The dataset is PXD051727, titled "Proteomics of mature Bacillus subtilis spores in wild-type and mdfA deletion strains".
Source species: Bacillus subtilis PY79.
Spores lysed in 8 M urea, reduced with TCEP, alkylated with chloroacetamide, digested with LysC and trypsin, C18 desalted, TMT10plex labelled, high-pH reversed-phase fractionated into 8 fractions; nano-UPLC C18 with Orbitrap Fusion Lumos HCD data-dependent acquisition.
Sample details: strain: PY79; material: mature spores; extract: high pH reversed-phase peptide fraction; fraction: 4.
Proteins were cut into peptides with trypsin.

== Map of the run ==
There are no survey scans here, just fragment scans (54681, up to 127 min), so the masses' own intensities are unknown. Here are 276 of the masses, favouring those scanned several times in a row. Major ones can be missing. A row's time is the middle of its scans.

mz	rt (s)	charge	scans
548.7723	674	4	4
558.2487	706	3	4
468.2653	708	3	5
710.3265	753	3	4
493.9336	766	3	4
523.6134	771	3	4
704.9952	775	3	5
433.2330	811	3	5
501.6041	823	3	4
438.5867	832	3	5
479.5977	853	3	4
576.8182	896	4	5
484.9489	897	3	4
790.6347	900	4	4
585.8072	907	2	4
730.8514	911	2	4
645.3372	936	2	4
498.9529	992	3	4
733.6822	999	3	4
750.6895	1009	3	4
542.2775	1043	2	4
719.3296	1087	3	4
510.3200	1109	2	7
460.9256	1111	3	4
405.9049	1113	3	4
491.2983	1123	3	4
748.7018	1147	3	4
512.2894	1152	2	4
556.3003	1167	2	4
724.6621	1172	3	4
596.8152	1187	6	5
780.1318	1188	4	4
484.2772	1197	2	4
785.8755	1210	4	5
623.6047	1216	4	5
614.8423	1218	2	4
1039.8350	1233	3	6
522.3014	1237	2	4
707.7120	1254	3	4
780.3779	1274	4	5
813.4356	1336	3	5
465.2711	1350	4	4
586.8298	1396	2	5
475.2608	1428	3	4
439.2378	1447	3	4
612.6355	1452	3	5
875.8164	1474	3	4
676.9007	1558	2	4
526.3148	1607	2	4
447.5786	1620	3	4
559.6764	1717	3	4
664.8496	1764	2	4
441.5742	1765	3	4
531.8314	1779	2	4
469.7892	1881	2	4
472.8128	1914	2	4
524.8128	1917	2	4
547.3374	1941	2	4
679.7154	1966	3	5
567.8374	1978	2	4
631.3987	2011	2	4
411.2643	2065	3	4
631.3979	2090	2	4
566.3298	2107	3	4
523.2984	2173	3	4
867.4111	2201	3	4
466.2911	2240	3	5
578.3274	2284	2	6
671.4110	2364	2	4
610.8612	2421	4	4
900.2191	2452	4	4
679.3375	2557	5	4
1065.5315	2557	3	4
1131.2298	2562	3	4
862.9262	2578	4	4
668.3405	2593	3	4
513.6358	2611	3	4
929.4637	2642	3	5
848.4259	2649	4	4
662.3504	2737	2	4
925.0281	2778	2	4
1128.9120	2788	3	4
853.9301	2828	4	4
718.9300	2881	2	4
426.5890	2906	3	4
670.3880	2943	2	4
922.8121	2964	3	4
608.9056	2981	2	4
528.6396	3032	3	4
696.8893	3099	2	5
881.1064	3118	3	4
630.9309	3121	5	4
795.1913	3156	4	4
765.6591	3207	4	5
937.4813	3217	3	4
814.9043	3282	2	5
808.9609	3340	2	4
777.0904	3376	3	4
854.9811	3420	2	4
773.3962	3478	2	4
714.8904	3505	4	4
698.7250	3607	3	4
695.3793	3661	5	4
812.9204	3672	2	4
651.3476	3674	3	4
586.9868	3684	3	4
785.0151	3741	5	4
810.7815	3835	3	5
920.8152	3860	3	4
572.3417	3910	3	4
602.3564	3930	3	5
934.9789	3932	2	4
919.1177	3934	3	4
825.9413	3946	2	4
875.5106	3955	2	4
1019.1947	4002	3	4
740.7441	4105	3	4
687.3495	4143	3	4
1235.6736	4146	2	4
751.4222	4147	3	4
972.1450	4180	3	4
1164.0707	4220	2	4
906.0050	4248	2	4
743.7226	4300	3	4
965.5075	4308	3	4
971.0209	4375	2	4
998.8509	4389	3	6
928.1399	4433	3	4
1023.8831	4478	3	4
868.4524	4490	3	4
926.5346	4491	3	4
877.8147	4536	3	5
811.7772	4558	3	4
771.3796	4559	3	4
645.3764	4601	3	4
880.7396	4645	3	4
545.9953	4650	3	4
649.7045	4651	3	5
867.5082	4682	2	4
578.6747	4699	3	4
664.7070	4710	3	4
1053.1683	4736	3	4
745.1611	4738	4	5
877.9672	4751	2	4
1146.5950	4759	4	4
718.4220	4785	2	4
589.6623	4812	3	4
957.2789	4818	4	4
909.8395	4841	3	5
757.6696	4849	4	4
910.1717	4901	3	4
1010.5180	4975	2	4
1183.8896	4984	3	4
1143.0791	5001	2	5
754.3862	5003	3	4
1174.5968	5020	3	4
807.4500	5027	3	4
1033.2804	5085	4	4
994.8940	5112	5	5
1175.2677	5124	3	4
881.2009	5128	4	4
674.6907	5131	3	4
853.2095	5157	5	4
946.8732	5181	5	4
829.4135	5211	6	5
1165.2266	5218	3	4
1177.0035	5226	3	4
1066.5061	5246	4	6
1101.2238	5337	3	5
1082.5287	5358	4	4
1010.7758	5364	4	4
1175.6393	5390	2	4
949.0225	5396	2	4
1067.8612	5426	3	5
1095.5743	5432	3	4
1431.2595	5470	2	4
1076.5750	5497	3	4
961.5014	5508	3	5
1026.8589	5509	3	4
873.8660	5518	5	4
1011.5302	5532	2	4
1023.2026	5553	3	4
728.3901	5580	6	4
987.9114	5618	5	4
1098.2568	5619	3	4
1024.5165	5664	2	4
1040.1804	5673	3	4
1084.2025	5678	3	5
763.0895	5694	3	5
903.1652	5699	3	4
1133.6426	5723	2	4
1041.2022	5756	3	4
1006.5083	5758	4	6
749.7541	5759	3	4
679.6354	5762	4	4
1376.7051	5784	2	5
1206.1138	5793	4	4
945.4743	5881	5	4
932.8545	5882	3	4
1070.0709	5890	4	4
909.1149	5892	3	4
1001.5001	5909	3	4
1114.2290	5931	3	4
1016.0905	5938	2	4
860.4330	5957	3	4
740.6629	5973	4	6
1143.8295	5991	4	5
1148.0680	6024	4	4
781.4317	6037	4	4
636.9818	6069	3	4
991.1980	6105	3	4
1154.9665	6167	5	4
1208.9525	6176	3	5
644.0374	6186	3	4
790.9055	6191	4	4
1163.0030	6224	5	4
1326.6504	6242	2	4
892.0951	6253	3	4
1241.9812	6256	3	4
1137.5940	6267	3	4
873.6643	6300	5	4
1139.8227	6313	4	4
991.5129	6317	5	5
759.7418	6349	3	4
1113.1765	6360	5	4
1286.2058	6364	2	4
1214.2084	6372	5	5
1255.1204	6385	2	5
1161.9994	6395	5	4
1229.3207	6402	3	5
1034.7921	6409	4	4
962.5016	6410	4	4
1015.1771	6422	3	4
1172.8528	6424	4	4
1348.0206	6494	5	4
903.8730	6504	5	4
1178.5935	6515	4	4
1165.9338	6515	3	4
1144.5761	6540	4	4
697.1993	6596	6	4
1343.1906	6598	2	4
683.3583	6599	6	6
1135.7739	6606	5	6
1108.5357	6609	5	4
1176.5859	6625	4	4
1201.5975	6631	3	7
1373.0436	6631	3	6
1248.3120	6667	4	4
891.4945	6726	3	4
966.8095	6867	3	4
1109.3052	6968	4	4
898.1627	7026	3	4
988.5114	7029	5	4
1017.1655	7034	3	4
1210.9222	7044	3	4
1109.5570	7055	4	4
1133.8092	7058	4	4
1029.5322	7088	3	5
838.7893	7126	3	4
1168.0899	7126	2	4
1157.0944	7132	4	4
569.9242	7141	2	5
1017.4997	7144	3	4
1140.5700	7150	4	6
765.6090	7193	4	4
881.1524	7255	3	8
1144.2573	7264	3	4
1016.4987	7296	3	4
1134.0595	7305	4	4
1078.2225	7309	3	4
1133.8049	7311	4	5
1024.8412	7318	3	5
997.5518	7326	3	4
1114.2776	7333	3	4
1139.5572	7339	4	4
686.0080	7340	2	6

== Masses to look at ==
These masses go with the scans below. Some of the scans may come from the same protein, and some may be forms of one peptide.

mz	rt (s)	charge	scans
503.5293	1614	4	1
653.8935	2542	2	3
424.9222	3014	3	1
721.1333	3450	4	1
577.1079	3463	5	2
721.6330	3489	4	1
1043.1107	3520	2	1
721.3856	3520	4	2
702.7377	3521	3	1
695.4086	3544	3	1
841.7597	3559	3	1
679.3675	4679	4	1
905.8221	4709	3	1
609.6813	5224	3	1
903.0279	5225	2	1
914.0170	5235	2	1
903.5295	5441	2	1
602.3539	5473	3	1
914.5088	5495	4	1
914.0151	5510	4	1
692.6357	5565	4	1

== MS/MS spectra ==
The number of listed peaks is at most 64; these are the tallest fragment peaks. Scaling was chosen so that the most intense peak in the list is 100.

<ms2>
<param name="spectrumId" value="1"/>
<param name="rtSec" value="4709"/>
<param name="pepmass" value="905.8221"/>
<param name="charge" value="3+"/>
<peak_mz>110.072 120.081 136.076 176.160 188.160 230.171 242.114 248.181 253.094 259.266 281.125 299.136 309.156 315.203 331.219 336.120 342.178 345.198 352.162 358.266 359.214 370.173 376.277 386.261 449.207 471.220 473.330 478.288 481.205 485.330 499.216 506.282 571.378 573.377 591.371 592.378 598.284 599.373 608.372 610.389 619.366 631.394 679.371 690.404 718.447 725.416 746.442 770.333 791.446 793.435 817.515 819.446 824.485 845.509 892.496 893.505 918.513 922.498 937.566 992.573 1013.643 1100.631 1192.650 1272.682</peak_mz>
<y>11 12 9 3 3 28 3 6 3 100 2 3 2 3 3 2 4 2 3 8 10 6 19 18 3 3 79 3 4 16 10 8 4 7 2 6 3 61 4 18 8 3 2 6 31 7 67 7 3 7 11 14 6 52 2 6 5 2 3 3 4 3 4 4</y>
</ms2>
Annotation:
immonium H	110.072
immonium F	120.081
immonium Y	136.076
cleaved tag	230.171
int PGS	242.114
int DH	253.094
int PGSG	299.136
int GDY	336.120
int VDH	352.162
a2	358.266
int PGSGA	370.173
y1	376.277
b2	386.261
int GDYL	449.207
y2	473.330
b3	485.330
int PGSGAE	499.216
a4	571.378
y3-H2O	592.378
b4	599.373
y3	610.389
a5	718.447
y4	725.416
b5	746.442
a6	817.515
y5	824.485
b6	845.509
y6	937.566
y7	1100.631
y9	1272.682
Proposed sequence: [TMT6plex]-GVVNFVPGSGAEVGDYLVDHPK[TMT6plex] picked at isotope +1 (prob. 99%)

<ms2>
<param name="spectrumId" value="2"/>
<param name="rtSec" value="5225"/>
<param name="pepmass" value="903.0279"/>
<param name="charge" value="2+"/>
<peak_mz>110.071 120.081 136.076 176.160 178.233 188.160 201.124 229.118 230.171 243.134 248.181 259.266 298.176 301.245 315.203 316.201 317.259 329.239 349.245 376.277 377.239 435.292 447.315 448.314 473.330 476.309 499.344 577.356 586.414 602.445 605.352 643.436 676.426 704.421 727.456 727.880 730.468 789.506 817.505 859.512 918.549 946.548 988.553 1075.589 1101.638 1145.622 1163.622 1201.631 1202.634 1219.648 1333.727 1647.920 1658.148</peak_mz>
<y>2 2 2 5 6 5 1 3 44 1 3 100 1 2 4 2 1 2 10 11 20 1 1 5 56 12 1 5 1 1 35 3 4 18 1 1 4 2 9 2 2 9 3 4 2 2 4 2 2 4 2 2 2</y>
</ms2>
Annotation:
immonium F	120.081
int VE-CO	201.124
int VE	229.118
cleaved tag	230.171
int LE	243.134
a1	349.245
y1	376.277
b1	377.239
a2	448.314
y2	473.330
b2	476.309
a3	577.356
y3	586.414
b3	605.352
y4	643.436
a4	676.426
b4	704.421
y5	730.468
a5	789.506
b5	817.505
y6	859.512
a6	918.549
b6	946.548
y7	988.553
b7	1075.589
y8	1101.638
b9-H2O	1201.631
b9-H2O isotope	1202.634
b9	1219.648
Proposed sequence: [TMT6plex]-FVEVLEESGLPK[TMT6plex] (prob. 99%)

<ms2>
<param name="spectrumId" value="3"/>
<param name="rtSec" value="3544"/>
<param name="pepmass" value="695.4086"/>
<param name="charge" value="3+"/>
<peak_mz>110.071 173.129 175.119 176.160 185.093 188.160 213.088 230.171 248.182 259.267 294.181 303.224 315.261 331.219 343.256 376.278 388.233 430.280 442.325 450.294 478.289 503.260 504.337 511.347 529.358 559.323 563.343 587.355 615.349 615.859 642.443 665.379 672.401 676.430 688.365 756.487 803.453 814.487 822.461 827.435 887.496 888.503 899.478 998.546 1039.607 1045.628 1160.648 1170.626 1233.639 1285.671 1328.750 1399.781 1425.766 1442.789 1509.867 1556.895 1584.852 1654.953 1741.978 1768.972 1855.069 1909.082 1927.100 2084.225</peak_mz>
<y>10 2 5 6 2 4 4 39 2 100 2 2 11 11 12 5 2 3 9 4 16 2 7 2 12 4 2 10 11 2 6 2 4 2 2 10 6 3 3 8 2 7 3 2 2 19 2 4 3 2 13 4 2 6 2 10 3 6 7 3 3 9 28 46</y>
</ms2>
Annotation:
y1	175.119
cleaved tag	230.171
a1	315.261
b1	343.256
y4	430.280
b2	442.325
b3-H2O	511.347
b3	529.358
y5	559.323
b4	642.443
y6	688.365
b5	756.487
int PADK[TMT6plex]EE	899.478
b8	1039.607
y7	1045.628
y8	1160.648
y10	1328.750
y11-NH3	1425.766
y11	1442.789
b11	1654.953
y14	1741.978
p	2084.225
Proposed sequence: [TMT6plex]-IVSINPADK[TMT6plex]EEVVGR (prob. 99%)

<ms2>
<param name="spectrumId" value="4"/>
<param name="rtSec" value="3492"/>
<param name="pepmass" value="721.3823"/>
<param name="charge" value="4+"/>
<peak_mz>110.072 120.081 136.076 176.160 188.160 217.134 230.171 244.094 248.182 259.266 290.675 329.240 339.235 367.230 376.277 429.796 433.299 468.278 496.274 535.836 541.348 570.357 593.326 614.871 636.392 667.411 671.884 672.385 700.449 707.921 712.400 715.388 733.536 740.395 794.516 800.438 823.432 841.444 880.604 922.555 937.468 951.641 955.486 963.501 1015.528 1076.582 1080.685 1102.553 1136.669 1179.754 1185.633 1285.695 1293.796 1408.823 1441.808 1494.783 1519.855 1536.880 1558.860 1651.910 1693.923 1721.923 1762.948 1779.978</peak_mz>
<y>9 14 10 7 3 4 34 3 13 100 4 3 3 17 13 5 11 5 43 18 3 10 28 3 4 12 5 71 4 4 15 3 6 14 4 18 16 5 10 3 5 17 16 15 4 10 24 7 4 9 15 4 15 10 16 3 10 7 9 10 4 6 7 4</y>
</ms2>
Annotation:
immonium H	110.072
immonium F	120.081
cleaved tag	230.171
int QD	244.094
a1	339.235
b1	367.230
y1	376.277
a2	468.278
b2	496.274
b3	593.326
a4	712.400
y2	733.536
b4	740.395
b5-H2O	823.432
b5	841.444
y3	880.604
b6-H2O	937.468
y4	951.641
b6	955.486
y5	1080.685
b7	1102.553
y6	1179.754
y7	1293.796
y8	1408.823
y9-NH3	1519.855
y9	1536.880
y10	1651.910
y11-NH3	1762.948
y11	1779.978
Proposed sequence: [TMT6plex]-HEPFTNFQDQN[Deamidated]NVEAFK[TMT6plex]K[TMT6plex] picked at isotope +1 (prob. 90%)

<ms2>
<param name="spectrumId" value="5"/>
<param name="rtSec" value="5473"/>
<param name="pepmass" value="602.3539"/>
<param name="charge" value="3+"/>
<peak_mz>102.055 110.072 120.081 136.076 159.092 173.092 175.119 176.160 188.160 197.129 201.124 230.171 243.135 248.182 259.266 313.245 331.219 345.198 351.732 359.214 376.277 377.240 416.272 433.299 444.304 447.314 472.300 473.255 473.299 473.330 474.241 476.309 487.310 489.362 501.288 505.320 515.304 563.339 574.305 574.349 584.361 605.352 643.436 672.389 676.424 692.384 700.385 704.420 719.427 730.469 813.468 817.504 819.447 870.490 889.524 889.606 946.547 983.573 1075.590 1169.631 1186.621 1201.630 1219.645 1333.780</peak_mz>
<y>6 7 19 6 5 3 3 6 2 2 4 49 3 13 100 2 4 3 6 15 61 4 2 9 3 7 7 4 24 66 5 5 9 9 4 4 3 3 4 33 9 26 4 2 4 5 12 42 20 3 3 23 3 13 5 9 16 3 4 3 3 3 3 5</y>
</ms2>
Same neutral mass as scan 2, at another charge, but 4 min later. Shared peaks include scan 2's b5, b6, b7, b9, y1, y2, y4 and y5.
Annotation:
immonium E	102.055
immonium F	120.081
cleaved tag	230.171
y1	376.277
b1	377.240
y2	473.330
b2	476.309
b3	605.352
y4	643.436
a4	676.424
b4	704.420
y5	730.469
b5	817.504
b6	946.547
b7	1075.590
b9-H2O	1201.630
b9	1219.645
Proposed sequence: [TMT6plex]-FVEVLEESGLPK[TMT6plex] (prob. 99%)

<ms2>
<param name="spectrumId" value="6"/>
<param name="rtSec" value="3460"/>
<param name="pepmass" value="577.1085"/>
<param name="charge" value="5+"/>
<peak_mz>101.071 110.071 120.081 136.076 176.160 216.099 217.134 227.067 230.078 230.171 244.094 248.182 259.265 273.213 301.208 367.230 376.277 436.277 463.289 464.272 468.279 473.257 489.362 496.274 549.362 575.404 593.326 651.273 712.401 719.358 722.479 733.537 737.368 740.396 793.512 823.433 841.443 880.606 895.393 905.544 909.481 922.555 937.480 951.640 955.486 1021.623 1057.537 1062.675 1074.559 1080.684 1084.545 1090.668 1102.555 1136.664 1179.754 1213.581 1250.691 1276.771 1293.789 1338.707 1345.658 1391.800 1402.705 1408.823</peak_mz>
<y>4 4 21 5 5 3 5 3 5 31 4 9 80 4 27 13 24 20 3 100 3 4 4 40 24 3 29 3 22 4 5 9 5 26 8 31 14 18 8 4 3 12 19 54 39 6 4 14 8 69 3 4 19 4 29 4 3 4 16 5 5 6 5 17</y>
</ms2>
Annotation:
immonium Q	101.071
immonium H	110.071
immonium F	120.081
int TN	216.099
int N[Deamidated]N	230.078
cleaved tag	230.171
int QD	244.094
b1	367.230
y1	376.277
a2	468.279
b2	496.274
b3	593.326
a4	712.401
y2	733.537
b4	740.396
b5-H2O	823.433
b5	841.443
y3	880.606
b6-H2O	937.480
y4	951.640
b6	955.486
y5-H2O	1062.675
a7	1074.559
y5	1080.684
b7-H2O	1084.545
b7	1102.555
y6	1179.754
b8-NH3	1213.581
y7-NH3	1276.771
y7	1293.789
y8-NH3	1391.800
y8	1408.823
Proposed sequence: [TMT6plex]-HEPFTNFQDQN[Deamidated]NVEAFK[TMT6plex]K[TMT6plex] (prob. 60%); or [TMT6plex]-HEPFTNFQDQNN[Deamidated]VEAFK[TMT6plex]K[TMT6plex] (prob. 20%)

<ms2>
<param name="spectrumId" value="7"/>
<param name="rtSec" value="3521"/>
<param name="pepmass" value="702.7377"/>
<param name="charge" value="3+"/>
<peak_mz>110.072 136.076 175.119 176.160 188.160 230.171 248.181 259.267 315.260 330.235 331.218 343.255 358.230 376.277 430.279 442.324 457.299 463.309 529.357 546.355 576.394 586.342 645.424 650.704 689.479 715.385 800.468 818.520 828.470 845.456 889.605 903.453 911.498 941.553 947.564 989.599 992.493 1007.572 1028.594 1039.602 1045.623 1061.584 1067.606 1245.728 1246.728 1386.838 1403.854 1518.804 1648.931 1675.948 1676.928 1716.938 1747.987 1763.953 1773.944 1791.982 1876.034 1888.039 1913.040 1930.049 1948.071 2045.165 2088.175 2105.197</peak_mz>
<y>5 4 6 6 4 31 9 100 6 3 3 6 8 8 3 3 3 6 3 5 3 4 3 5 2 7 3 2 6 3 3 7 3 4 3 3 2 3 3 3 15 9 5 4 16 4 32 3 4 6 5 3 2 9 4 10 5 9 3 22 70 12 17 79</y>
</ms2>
Annotation:
y1	175.119
cleaved tag	230.171
a1	315.260
b1	343.255
y4	430.279
b2	442.324
b3	529.357
y7-NH3	1028.594
y7	1045.623
b8	1061.584
a11	1648.931
b11	1676.928
y14	1763.953
Proposed sequence: [TMT6plex]-IVSINPADK[TMT6plex]EEVVGR with a sodium ion in place of a proton (+21.982 Da); the site is not settled (prob. 40%)

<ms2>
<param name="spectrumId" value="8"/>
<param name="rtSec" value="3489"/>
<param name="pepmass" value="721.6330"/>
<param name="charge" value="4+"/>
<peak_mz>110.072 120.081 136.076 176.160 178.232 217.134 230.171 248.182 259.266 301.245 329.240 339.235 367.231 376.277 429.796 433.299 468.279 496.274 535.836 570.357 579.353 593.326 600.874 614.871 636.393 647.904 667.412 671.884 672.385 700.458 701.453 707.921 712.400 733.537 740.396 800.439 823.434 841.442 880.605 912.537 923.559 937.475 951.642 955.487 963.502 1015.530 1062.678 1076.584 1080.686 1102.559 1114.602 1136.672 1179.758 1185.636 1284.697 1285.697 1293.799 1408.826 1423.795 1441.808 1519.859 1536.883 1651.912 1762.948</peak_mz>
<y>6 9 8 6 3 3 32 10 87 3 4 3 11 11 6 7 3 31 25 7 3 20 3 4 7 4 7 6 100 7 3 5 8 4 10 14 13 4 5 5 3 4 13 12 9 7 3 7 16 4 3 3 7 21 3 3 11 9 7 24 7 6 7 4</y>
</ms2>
Annotation:
immonium H	110.072
immonium F	120.081
cleaved tag	230.171
a1	339.235
b1	367.231
y1	376.277
a2	468.279
b2	496.274
b3	593.326
a4	712.400
y2	733.537
b4	740.396
b5-H2O	823.434
b5	841.442
y3	880.605
b6-H2O	937.475
y4	951.642
b6	955.487
y5-H2O	1062.678
y5	1080.686
b7	1102.559
y6	1179.758
y7	1293.799
y8	1408.826
y9-NH3	1519.859
y9	1536.883
y10	1651.912
y11-NH3	1762.948
Proposed sequence: [TMT6plex]-HEPFTNFQDQN[Deamidated]NVEAFK[TMT6plex]K[TMT6plex] picked at isotope +2 (prob. 70%); or [TMT6plex]-HEPFTNFQDQNN[Deamidated]VEAFK[TMT6plex]K[TMT6plex] picked at isotope +2 (prob. 15%)

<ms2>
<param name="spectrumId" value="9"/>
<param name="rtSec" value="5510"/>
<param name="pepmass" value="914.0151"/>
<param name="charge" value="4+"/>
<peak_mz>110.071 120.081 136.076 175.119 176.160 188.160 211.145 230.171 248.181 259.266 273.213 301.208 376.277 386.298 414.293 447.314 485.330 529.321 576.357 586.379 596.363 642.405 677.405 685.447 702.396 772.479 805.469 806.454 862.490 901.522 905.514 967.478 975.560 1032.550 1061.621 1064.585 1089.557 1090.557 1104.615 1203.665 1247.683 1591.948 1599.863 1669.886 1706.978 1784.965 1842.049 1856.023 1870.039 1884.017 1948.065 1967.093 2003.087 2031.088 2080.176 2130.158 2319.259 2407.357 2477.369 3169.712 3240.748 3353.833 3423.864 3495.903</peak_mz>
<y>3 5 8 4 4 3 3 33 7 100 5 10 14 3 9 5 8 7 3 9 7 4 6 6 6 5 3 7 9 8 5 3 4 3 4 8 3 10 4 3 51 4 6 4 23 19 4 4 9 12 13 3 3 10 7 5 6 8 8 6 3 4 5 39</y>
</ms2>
Annotation:
immonium Y	136.076
cleaved tag	230.171
a1	273.213
b1	301.208
y1	376.277
a2	386.298
b2	414.293
y2	447.314
b3	485.330
y3	576.357
b4	586.379
y4	677.405
b5	685.447
b6	772.479
y5	806.454
b7	901.522
y6	905.514
y7	1061.621
b8	1064.585
y9	1247.683
b11	1591.948
b12	1706.978
a13	1842.049
b13	1870.039
b14	1967.093
b15	2080.176
Proposed sequence: [TMT6plex]-ALATVSEYLGK[TMT6plex]DYPLVINGERVETEAK[TMT6plex] (prob. 99%)

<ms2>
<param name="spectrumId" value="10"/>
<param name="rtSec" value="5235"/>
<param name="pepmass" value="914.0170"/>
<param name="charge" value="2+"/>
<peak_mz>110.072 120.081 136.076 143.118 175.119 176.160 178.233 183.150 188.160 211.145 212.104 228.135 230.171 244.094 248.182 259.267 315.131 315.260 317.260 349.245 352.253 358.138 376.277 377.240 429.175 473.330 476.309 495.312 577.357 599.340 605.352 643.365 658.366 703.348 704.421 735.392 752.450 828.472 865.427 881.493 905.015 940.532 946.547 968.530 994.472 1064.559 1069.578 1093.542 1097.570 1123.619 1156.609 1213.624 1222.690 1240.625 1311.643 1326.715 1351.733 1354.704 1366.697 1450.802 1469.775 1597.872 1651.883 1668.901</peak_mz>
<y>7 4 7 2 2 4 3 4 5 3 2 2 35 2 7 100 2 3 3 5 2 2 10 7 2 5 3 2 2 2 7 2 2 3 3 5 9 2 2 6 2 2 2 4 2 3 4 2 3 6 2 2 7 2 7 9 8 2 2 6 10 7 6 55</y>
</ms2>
Relative to scan 2, this peptide measures about 21.98 Da heavier. Recurring here: scan 2's b1, b2, b3, b4, b6, y1 and y2. Moved by the same mass: that scan's b7 to 1097.570, y6 to 881.493, y8 to 1123.619.
Annotation:
immonium F	120.081
cleaved tag	230.171
a1	349.245
y1	376.277
b1	377.240
y2	473.330
b2	476.309
a3	577.357
b3	605.352
b4	704.421
y6	881.493
p-H2O++	905.015
b6	946.547
a7	1069.578
b7	1097.570
y8	1123.619
y9	1222.690
a10	1326.715
y10	1351.733
b10	1354.704
y11	1450.802
Proposed sequence: [TMT6plex]-FVEVLEESGLPK[TMT6plex] with a sodium ion in place of a proton (+21.982 Da); the site is not settled (prob. 90%)

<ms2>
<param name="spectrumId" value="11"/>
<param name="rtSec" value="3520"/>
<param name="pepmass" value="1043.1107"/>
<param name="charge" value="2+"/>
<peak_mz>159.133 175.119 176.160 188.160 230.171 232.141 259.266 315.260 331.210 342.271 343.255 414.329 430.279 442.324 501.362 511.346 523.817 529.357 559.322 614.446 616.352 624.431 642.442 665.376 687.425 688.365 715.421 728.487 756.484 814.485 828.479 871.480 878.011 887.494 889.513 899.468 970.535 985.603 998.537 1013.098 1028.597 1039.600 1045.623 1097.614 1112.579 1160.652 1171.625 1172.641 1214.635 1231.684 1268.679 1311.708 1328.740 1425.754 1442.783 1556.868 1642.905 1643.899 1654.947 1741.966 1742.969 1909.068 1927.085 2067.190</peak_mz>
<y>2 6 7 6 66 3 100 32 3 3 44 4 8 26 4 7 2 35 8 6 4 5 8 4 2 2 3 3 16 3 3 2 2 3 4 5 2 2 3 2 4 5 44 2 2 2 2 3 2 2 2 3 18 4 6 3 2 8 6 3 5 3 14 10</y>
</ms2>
Annotation:
y1	175.119
cleaved tag	230.171
y2	232.141
a1	315.260
y3	331.210
b1	343.255
a2	414.329
y4	430.279
b2	442.324
a3	501.362
b3-H2O	511.346
b3	529.357
y5	559.322
a4	614.446
y9++	616.352
b4-H2O	624.431
b4	642.442
y6	688.365
int K[TMT6plex]EEV	715.421
a5	728.487
b5	756.484
y14++	871.480
int PADK[TMT6plex]EE	899.468
y7-NH3	1028.597
b8	1039.600
y7	1045.623
y8	1160.652
y9	1231.684
y10-NH3	1311.708
y10	1328.740
y11-NH3	1425.754
y11	1442.783
y13	1642.905
y13 isotope	1643.899
b11	1654.947
y14	1741.966
y14 isotope	1742.969
Proposed sequence: [TMT6plex]-IVSINPADK[TMT6plex]EEVVGR picked at isotope +1 (prob. 99%)

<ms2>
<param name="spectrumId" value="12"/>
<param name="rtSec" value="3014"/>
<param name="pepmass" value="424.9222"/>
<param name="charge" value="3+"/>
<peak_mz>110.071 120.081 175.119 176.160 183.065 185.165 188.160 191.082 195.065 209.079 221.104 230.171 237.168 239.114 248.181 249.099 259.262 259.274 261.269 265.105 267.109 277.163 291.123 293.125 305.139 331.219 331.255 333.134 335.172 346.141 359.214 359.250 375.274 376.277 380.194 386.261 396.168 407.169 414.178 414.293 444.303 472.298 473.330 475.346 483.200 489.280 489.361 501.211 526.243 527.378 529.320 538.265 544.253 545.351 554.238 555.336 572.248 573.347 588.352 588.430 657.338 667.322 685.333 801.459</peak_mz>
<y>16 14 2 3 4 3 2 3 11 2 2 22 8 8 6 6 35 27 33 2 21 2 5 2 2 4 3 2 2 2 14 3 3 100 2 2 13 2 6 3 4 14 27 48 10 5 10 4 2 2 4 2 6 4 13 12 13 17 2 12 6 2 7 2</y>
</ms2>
Annotation:
immonium H	110.071
immonium F	120.081
cleaved tag	230.171
a2	239.114
b2-H2O	249.099
b2	267.109
y1-NH3	359.250
y1	376.277
b3-H2O	396.168
b3	414.178
y2	475.346
b4-H2O	483.200
b4	501.211
a5	544.253
b5-H2O	554.238
b5	572.248
y3	588.430
a6	657.338
b6-H2O	667.322
b6	685.333
Proposed sequence: HEFSALLVK[TMT6plex] (prob. 99%)

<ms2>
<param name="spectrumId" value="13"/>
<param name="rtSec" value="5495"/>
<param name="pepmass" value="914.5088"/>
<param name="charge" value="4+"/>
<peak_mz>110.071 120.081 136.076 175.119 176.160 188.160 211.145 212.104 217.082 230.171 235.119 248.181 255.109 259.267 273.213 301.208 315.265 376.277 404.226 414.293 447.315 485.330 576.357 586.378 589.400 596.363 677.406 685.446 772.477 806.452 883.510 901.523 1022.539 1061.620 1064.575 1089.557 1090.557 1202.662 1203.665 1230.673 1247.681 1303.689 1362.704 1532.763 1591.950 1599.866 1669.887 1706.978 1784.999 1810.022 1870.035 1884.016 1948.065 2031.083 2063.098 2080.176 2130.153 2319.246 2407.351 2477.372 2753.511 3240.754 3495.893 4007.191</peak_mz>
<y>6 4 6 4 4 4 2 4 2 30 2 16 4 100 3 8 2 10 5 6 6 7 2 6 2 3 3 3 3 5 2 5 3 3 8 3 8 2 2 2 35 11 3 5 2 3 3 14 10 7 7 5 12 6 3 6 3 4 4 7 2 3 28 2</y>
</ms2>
Annotation:
immonium Y	136.076
int PL	211.145
int SE	217.082
cleaved tag	230.171
a1	273.213
b1	301.208
y1	376.277
b2	414.293
y2	447.315
b3	485.330
y3	576.357
b4	586.378
y4	677.406
b5	685.446
b6	772.477
y5	806.452
b7-H2O	883.510
b7	901.523
y7	1061.620
y9	1247.681
y10	1362.704
b11	1591.950
b12	1706.978
y14	1784.999
b13	1870.035
y15	1948.065
y16	2063.098
b15	2080.176
b18	2407.351
y18	2477.372
y20	2753.511
y25	3240.754
Proposed sequence: [TMT6plex]-ALATVSEYLGK[TMT6plex]DYPLVIN[Deamidated]GERVETEAK[TMT6plex] picked at isotope +1 (prob. 90%)

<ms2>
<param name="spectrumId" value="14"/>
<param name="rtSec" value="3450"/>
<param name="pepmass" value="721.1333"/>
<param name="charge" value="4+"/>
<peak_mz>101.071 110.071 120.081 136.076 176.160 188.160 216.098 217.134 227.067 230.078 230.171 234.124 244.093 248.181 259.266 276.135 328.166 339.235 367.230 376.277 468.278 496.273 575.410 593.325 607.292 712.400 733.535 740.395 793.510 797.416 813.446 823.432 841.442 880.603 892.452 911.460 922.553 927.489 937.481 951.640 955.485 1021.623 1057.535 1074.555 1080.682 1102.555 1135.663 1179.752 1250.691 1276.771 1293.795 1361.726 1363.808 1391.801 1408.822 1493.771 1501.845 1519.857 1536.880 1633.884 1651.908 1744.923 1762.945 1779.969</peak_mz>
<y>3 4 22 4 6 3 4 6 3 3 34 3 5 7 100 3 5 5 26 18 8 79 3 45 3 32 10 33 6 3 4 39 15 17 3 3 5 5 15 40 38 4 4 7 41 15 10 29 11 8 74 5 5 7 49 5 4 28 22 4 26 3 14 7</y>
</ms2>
Annotation:
immonium Q	101.071
immonium H	110.071
immonium F	120.081
int TN	216.098
int N[Deamidated]N	230.078
cleaved tag	230.171
int QD	244.093
int FQ	276.135
a1	339.235
b1	367.230
y1	376.277
a2	468.278
b2	496.273
b3	593.325
b8-NH3++	607.292
a4	712.400
y2	733.535
b4	740.395
a5	813.446
b5-H2O	823.432
b5	841.442
y3	880.603
a6	927.489
b6-H2O	937.481
y4	951.640
b6	955.485
a7	1074.555
y5	1080.682
b7	1102.555
y6	1179.752
y7-NH3	1276.771
y7	1293.795
y8-NH3	1391.801
y8	1408.822
y9-NH3	1519.857
y9	1536.880
y10-H2O	1633.884
y10	1651.908
y11-NH3	1762.945
y11	1779.969
Proposed sequence: [TMT6plex]-HEPFTNFQDQN[Deamidated]NVEAFK[TMT6plex]K[TMT6plex] (prob. 70%); or [TMT6plex]-HEPFTNFQDQNN[Deamidated]VEAFK[TMT6plex]K[TMT6plex] (prob. 25%)

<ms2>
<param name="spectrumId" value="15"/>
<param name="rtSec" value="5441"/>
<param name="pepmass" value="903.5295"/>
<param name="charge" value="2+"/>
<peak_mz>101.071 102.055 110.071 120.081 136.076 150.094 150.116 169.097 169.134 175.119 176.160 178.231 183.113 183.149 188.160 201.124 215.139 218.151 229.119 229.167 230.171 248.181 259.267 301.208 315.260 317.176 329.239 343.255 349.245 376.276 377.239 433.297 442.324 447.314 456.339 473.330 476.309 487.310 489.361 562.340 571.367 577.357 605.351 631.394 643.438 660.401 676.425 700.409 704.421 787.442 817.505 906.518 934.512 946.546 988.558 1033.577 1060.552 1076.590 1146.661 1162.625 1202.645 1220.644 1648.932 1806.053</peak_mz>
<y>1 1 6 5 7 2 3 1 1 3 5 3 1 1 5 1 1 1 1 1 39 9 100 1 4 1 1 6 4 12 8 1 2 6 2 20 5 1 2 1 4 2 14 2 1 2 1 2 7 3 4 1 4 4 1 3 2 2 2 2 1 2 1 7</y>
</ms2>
Annotation:
immonium E	102.055
immonium F	120.081
cleaved tag	230.171
a1	349.245
y1	376.276
b1	377.239
y2	473.330
b2	476.309
a3	577.357
b3	605.351
y4	643.438
a4	676.425
b4	704.421
b5	817.505
b6	946.546
y7	988.558
b8	1162.625
Proposed sequence: [TMT6plex]-FVEVLEESGLPK[TMT6plex] picked at isotope +1 (prob. 99%)

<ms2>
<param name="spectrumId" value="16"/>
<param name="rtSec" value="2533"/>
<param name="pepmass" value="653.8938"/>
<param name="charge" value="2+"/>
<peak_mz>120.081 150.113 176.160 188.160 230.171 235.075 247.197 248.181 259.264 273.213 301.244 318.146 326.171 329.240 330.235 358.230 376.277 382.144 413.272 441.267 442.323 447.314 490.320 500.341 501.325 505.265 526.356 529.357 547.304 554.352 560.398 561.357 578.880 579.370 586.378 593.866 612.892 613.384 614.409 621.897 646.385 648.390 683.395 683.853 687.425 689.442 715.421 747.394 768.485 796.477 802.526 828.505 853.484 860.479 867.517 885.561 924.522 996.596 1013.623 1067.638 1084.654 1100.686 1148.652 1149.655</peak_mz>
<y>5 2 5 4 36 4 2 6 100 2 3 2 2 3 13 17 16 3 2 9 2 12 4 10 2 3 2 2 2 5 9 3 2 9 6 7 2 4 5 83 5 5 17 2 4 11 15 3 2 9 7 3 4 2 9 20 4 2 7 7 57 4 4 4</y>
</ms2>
Annotation:
cleaved tag	230.171
a1	330.235
b1	358.230
y1	376.277
b2-CH4SO	441.267
y2	447.314
b2	505.265
b3-CH4SO	554.352
y3	560.398
p-CH4SO++	621.897
b4-CH4SO	683.395
y4	689.442
b4	747.394
b5-CH4SO	796.477
y5	802.526
b5	860.479
b6-CH4SO	867.517
y6-CH4SO	885.561
Proposed sequence: [TMT6plex]-QM[Oxidation]IELAK[TMT6plex] (prob. 65%); or [TMT6plex]-QM[Oxidation]IEIAK[TMT6plex] (prob. 35%)

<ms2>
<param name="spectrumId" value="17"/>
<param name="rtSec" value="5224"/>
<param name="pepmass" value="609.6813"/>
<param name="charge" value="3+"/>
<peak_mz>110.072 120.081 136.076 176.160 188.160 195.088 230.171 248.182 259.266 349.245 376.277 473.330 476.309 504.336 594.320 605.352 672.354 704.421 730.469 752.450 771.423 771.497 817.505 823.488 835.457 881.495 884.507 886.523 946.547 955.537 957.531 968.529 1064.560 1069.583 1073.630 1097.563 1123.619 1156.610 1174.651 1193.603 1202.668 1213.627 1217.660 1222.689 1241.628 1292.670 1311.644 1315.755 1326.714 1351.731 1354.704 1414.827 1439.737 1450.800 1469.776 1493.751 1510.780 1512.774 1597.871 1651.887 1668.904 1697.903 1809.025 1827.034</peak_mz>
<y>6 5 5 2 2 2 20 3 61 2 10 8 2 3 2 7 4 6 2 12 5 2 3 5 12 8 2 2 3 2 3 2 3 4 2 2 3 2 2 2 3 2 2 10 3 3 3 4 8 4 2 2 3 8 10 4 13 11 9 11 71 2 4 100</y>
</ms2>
Same neutral mass as scan 10, in a different charge state and at about the same time. Recurring here: that scan's b10, y1, y2, y6, y8, y9, y10 and y11.
Annotation:
immonium F	120.081
cleaved tag	230.171
a1	349.245
y1	376.277
y2	473.330
b2	476.309
b3	605.352
b4	704.421
y5	730.469
b5	817.505
y6	881.495
b6	946.547
y8	1123.619
a9	1213.627
y9	1222.689
b9	1241.628
a10	1326.714
y10	1351.731
b10	1354.704
y11	1450.800
p	1827.034
Proposed sequence: [TMT6plex]-FVEVLEESGLPK[TMT6plex] + a sodium ion in place of a proton (+21.982 Da) (site open) (prob. 90%)

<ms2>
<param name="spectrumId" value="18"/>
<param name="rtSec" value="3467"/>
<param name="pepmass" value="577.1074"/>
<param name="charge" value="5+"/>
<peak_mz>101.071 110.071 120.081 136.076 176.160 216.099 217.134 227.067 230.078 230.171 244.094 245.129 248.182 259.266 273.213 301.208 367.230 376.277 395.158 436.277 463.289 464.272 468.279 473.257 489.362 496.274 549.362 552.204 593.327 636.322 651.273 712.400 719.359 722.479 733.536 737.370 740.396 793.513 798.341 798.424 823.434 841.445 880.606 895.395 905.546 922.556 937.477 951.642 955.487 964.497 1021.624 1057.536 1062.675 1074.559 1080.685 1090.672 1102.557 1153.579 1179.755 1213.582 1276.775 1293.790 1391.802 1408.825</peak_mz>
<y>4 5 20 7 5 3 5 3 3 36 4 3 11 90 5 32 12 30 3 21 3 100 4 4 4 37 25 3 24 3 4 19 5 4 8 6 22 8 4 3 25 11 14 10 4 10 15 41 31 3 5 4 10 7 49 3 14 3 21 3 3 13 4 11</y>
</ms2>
Annotation:
immonium Q	101.071
immonium H	110.071
immonium F	120.081
int TN	216.099
int PF-CO	217.134
int N[Deamidated]N	230.078
cleaved tag	230.171
int QD	244.094
int PF	245.129
b1	367.230
y1	376.277
a2	468.279
b2	496.274
b3	593.327
a4	712.400
y2	733.536
b4	740.396
b5-H2O	823.434
b5	841.445
y3	880.606
b6-H2O	937.477
y4	951.642
b6	955.487
y5-H2O	1062.675
a7	1074.559
y5	1080.685
b7	1102.557
y6	1179.755
b8-NH3	1213.582
y7-NH3	1276.775
y7	1293.790
y8-NH3	1391.802
y8	1408.825
Proposed sequence: [TMT6plex]-HEPFTNFQDQN[Deamidated]NVEAFK[TMT6plex]K[TMT6plex] (prob. 65%); or [TMT6plex]-HEPFTNFQDQNN[Deamidated]VEAFK[TMT6plex]K[TMT6plex] (prob. 20%)

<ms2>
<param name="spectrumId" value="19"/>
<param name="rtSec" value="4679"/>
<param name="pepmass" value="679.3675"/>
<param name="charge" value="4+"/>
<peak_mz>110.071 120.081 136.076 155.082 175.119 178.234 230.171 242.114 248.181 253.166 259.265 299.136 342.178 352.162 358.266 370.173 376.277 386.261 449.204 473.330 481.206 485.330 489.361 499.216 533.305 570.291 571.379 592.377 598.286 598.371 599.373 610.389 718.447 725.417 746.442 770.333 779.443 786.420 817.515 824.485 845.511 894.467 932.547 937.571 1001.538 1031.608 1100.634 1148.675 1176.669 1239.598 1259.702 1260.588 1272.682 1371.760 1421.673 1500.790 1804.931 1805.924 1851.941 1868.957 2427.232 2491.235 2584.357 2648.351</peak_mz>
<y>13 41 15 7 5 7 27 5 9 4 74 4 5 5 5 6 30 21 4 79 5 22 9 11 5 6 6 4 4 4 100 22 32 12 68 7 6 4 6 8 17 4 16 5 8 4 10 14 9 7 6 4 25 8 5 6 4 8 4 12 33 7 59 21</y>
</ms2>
Annotation:
immonium H	110.071
immonium F	120.081
immonium Y	136.076
int PG	155.082
cleaved tag	230.171
int PGS	242.114
int PGSG	299.136
int VDH	352.162
a2	358.266
int PGSGA	370.173
y1	376.277
b2	386.261
int GDYL	449.204
y2	473.330
b3	485.330
int PGSGAE	499.216
a4	571.379
y3-H2O	592.377
b4	599.373
y3	610.389
a5	718.447
y4	725.417
b5	746.442
y12++	786.420
a6	817.515
y5	824.485
b6	845.511
y6	937.571
y7	1100.634
y9	1272.682
y10	1371.760
y11	1500.790
y16-H2O	1851.941
Proposed sequence: [TMT6plex]-GVVNFVPGSGAEVGDYLVDHPK[TMT6plex] (prob. 99%)

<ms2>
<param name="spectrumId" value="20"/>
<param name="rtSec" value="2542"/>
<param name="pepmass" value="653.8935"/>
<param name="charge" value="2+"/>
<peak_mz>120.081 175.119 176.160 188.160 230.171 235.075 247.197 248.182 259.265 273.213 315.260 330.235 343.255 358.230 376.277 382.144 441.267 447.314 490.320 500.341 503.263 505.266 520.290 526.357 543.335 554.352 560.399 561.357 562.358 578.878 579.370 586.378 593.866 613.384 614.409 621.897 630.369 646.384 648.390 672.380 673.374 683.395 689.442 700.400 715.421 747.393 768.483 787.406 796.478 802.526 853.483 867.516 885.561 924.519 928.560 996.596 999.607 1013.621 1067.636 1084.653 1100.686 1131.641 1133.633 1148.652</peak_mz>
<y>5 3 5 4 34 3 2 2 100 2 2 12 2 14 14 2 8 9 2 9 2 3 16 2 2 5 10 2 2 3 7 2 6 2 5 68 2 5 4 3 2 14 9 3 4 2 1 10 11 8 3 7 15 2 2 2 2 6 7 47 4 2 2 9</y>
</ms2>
Annotation:
cleaved tag	230.171
a1	330.235
b1	358.230
y1	376.277
b2-CH4SO	441.267
y2	447.314
b2	505.266
b3-CH4SO	554.352
y3	560.399
p-CH4SO++	621.897
b4-CH4SO	683.395
y4	689.442
b4	747.393
b5-CH4SO	796.478
y5	802.526
b6-CH4SO	867.516
y6-CH4SO	885.561
Proposed sequence: [TMT6plex]-QM[Oxidation]IELAK[TMT6plex] (prob. 55%); or [TMT6plex]-QM[Oxidation]IEIAK[TMT6plex] (prob. 30%)

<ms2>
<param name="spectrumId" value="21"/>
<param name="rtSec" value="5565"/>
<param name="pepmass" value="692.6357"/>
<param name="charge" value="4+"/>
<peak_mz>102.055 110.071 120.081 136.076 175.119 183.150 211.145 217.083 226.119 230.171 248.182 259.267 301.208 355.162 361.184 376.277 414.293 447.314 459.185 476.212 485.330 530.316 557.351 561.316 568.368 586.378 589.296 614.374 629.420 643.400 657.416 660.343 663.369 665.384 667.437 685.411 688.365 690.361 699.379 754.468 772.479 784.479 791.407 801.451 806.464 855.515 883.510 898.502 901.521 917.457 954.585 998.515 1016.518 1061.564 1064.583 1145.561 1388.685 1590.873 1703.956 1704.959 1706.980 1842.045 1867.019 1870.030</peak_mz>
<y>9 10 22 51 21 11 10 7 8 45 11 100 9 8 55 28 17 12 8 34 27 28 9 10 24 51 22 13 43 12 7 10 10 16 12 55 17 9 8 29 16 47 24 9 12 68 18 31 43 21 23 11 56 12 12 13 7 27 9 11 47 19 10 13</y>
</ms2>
Compared with scan 9, the neutral mass is about 885.52 Da lighter. The peaks in common include scan 9's b2, b3, b4, b6, b7, b8, b12 and b13.
Annotation:
immonium E	102.055
immonium Y	136.076
y1	175.119
int PL-CO	183.150
int PL	211.145
int SE	217.083
cleaved tag	230.171
b1	301.208
y3	361.184
b2	414.293
y4-NH3	459.185
y4	476.212
b3	485.330
int GK[TMT6plex]D	530.316
b4-H2O	568.368
b4	586.378
y5	589.296
int LGK[TMT6plex]D	643.400
b5-H2O	667.437
y6	688.365
b6-H2O	754.468
b6	772.479
y7	801.451
b7-H2O	883.510
y8	898.502
b7	901.521
y9	1061.564
b8	1064.583
y12	1590.873
y13	1703.956
y13 isotope	1704.959
b12	1706.980
a13	1842.045
y14	1867.019
b13	1870.030
Proposed sequence: [TMT6plex]-ALATVSEYLGK[TMT6plex]DYPLVIN[Deamidated]GER (prob. 99%)

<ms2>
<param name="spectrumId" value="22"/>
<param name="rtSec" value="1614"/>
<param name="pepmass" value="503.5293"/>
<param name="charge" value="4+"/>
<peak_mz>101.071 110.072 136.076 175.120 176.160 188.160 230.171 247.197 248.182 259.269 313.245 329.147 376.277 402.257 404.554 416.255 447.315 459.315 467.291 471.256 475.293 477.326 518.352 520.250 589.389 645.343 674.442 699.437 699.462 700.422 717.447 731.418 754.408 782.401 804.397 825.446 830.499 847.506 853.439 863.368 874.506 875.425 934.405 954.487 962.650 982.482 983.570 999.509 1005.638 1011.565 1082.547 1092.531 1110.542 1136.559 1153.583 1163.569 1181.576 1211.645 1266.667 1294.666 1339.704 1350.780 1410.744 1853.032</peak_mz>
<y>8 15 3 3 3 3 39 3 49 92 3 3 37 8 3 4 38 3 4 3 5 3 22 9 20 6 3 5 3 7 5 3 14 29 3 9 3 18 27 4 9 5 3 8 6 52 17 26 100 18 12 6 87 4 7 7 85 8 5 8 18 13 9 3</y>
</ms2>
Annotation:
immonium Q	101.071
immonium H	110.072
cleaved tag	230.171
int AEQ	329.147
y1	376.277
y2	447.315
y3	518.352
y4	589.389
b4	645.343
y5-NH3	700.422
y5	717.447
a5	754.408
b5	782.401
a6	825.446
b6	853.439
a7	954.487
b7	982.482
a8	1082.547
b8-H2O	1092.531
b8	1110.542
a9	1153.583
b9-H2O	1163.569
b9	1181.576
a10	1266.667
b10	1294.666
Proposed sequence: [TMT6plex]-ASQEHAEQAIQAAAK[TMT6plex] (prob. 99%)

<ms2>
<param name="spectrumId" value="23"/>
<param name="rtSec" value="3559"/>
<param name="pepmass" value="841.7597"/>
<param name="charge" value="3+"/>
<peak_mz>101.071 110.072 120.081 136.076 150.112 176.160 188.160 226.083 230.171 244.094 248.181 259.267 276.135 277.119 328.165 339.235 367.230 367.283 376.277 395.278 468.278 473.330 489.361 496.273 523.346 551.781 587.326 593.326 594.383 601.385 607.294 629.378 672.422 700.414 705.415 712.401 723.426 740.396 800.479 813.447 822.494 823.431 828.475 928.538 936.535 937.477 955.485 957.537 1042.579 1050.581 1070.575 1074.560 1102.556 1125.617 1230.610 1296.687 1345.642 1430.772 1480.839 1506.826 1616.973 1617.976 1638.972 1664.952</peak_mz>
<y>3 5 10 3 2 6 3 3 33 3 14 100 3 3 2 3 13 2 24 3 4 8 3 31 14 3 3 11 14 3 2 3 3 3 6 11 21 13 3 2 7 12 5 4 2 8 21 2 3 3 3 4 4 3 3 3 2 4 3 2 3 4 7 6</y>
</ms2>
Annotation:
immonium Q	101.071
immonium H	110.072
immonium F	120.081
cleaved tag	230.171
int QD	244.094
int FQ	276.135
int NNV	328.165
a1	339.235
b1	367.230
y1	376.277
a2	468.278
b2	496.273
y2	523.346
b7++	551.781
b3	593.326
y3	594.383
b8-NH3++	607.294
y4-H2O	705.415
a4	712.401
y4	723.426
b4	740.396
y5	822.494
b5-H2O	823.431
y6	936.535
b6-H2O	937.477
b6	955.485
y7	1050.581
a7	1074.560
b7	1102.556
b8	1230.610
b9	1345.642
Proposed sequence: [TMT6plex]-HEPFTNFQDQNNVEAFK[TMT6plex] (prob. 99%)

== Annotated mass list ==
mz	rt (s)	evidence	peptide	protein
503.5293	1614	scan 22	[TMT6plex]-ASQEHAEQAIQAAAK[TMT6plex]	putC
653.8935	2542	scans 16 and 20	[TMT6plex]-QM[Oxidation]IELAK[TMT6plex] (I or L uncertain)	putC (or a close relative)
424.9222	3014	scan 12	HEFSALLVK[TMT6plex]	putC
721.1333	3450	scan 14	[TMT6plex]-HEPFTNFQDQN[Deamidated]NVEAFK[TMT6plex]K[TMT6plex] (site uncertain)	putC
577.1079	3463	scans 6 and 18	[TMT6plex]-HEPFTNFQDQN[Deamidated]NVEAFK[TMT6plex]K[TMT6plex] (uncertain)	putC
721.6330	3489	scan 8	[TMT6plex]-HEPFTNFQDQN[Deamidated]NVEAFK[TMT6plex]K[TMT6plex] picked at isotope +2 (uncertain)	putC
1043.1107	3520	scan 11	[TMT6plex]-IVSINPADK[TMT6plex]EEVVGR picked at isotope +1	putC
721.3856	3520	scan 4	[TMT6plex]-HEPFTNFQDQN[Deamidated]NVEAFK[TMT6plex]K[TMT6plex] picked at isotope +1	putC
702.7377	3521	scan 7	[TMT6plex]-IVSINPADK[TMT6plex]EEVVGR with a sodium ion in place of a proton (+21.982 Da); the site is not settled (only a guess)	putC, if the peptide is right
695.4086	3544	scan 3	[TMT6plex]-IVSINPADK[TMT6plex]EEVVGR	putC
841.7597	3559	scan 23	[TMT6plex]-HEPFTNFQDQNNVEAFK[TMT6plex]	putC
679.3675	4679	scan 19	[TMT6plex]-GVVNFVPGSGAEVGDYLVDHPK[TMT6plex]	putC
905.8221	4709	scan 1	[TMT6plex]-GVVNFVPGSGAEVGDYLVDHPK[TMT6plex] picked at isotope +1	putC
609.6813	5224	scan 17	[TMT6plex]-FVEVLEESGLPK[TMT6plex] with a sodium ion in place of a proton (+21.982 Da); the site is not settled	putC
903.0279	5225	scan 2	[TMT6plex]-FVEVLEESGLPK[TMT6plex]	putC
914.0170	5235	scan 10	[TMT6plex]-FVEVLEESGLPK[TMT6plex] with a sodium ion in place of a proton (+21.982 Da); the site is not settled	putC
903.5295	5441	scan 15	[TMT6plex]-FVEVLEESGLPK[TMT6plex] picked at isotope +1	putC
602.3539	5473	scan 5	[TMT6plex]-FVEVLEESGLPK[TMT6plex]	putC
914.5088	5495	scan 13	[TMT6plex]-ALATVSEYLGK[TMT6plex]DYPLVIN[Deamidated]GERVETEAK[TMT6plex] picked at isotope +1	putC
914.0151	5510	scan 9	[TMT6plex]-ALATVSEYLGK[TMT6plex]DYPLVINGERVETEAK[TMT6plex]	putC
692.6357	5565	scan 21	[TMT6plex]-ALATVSEYLGK[TMT6plex]DYPLVIN[Deamidated]GER	putC

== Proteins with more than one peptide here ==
- Scans 1, 2, 3, 4, 5, 6, 8, 9, 10, 11, 12, 13, 14, 15, 16, 17, 18, 19, 20, 21, 22 and 23: 10 peptides of 1-pyrroline-5-carboxylate dehydrogenase 2 (putC, P94391). These scans cover residues 7-66, 70-84, 113-121, 147-153 and 217-250 of its 515 residues. 1 of the peptides could also come from a close relative. Scan 7 may belong here too.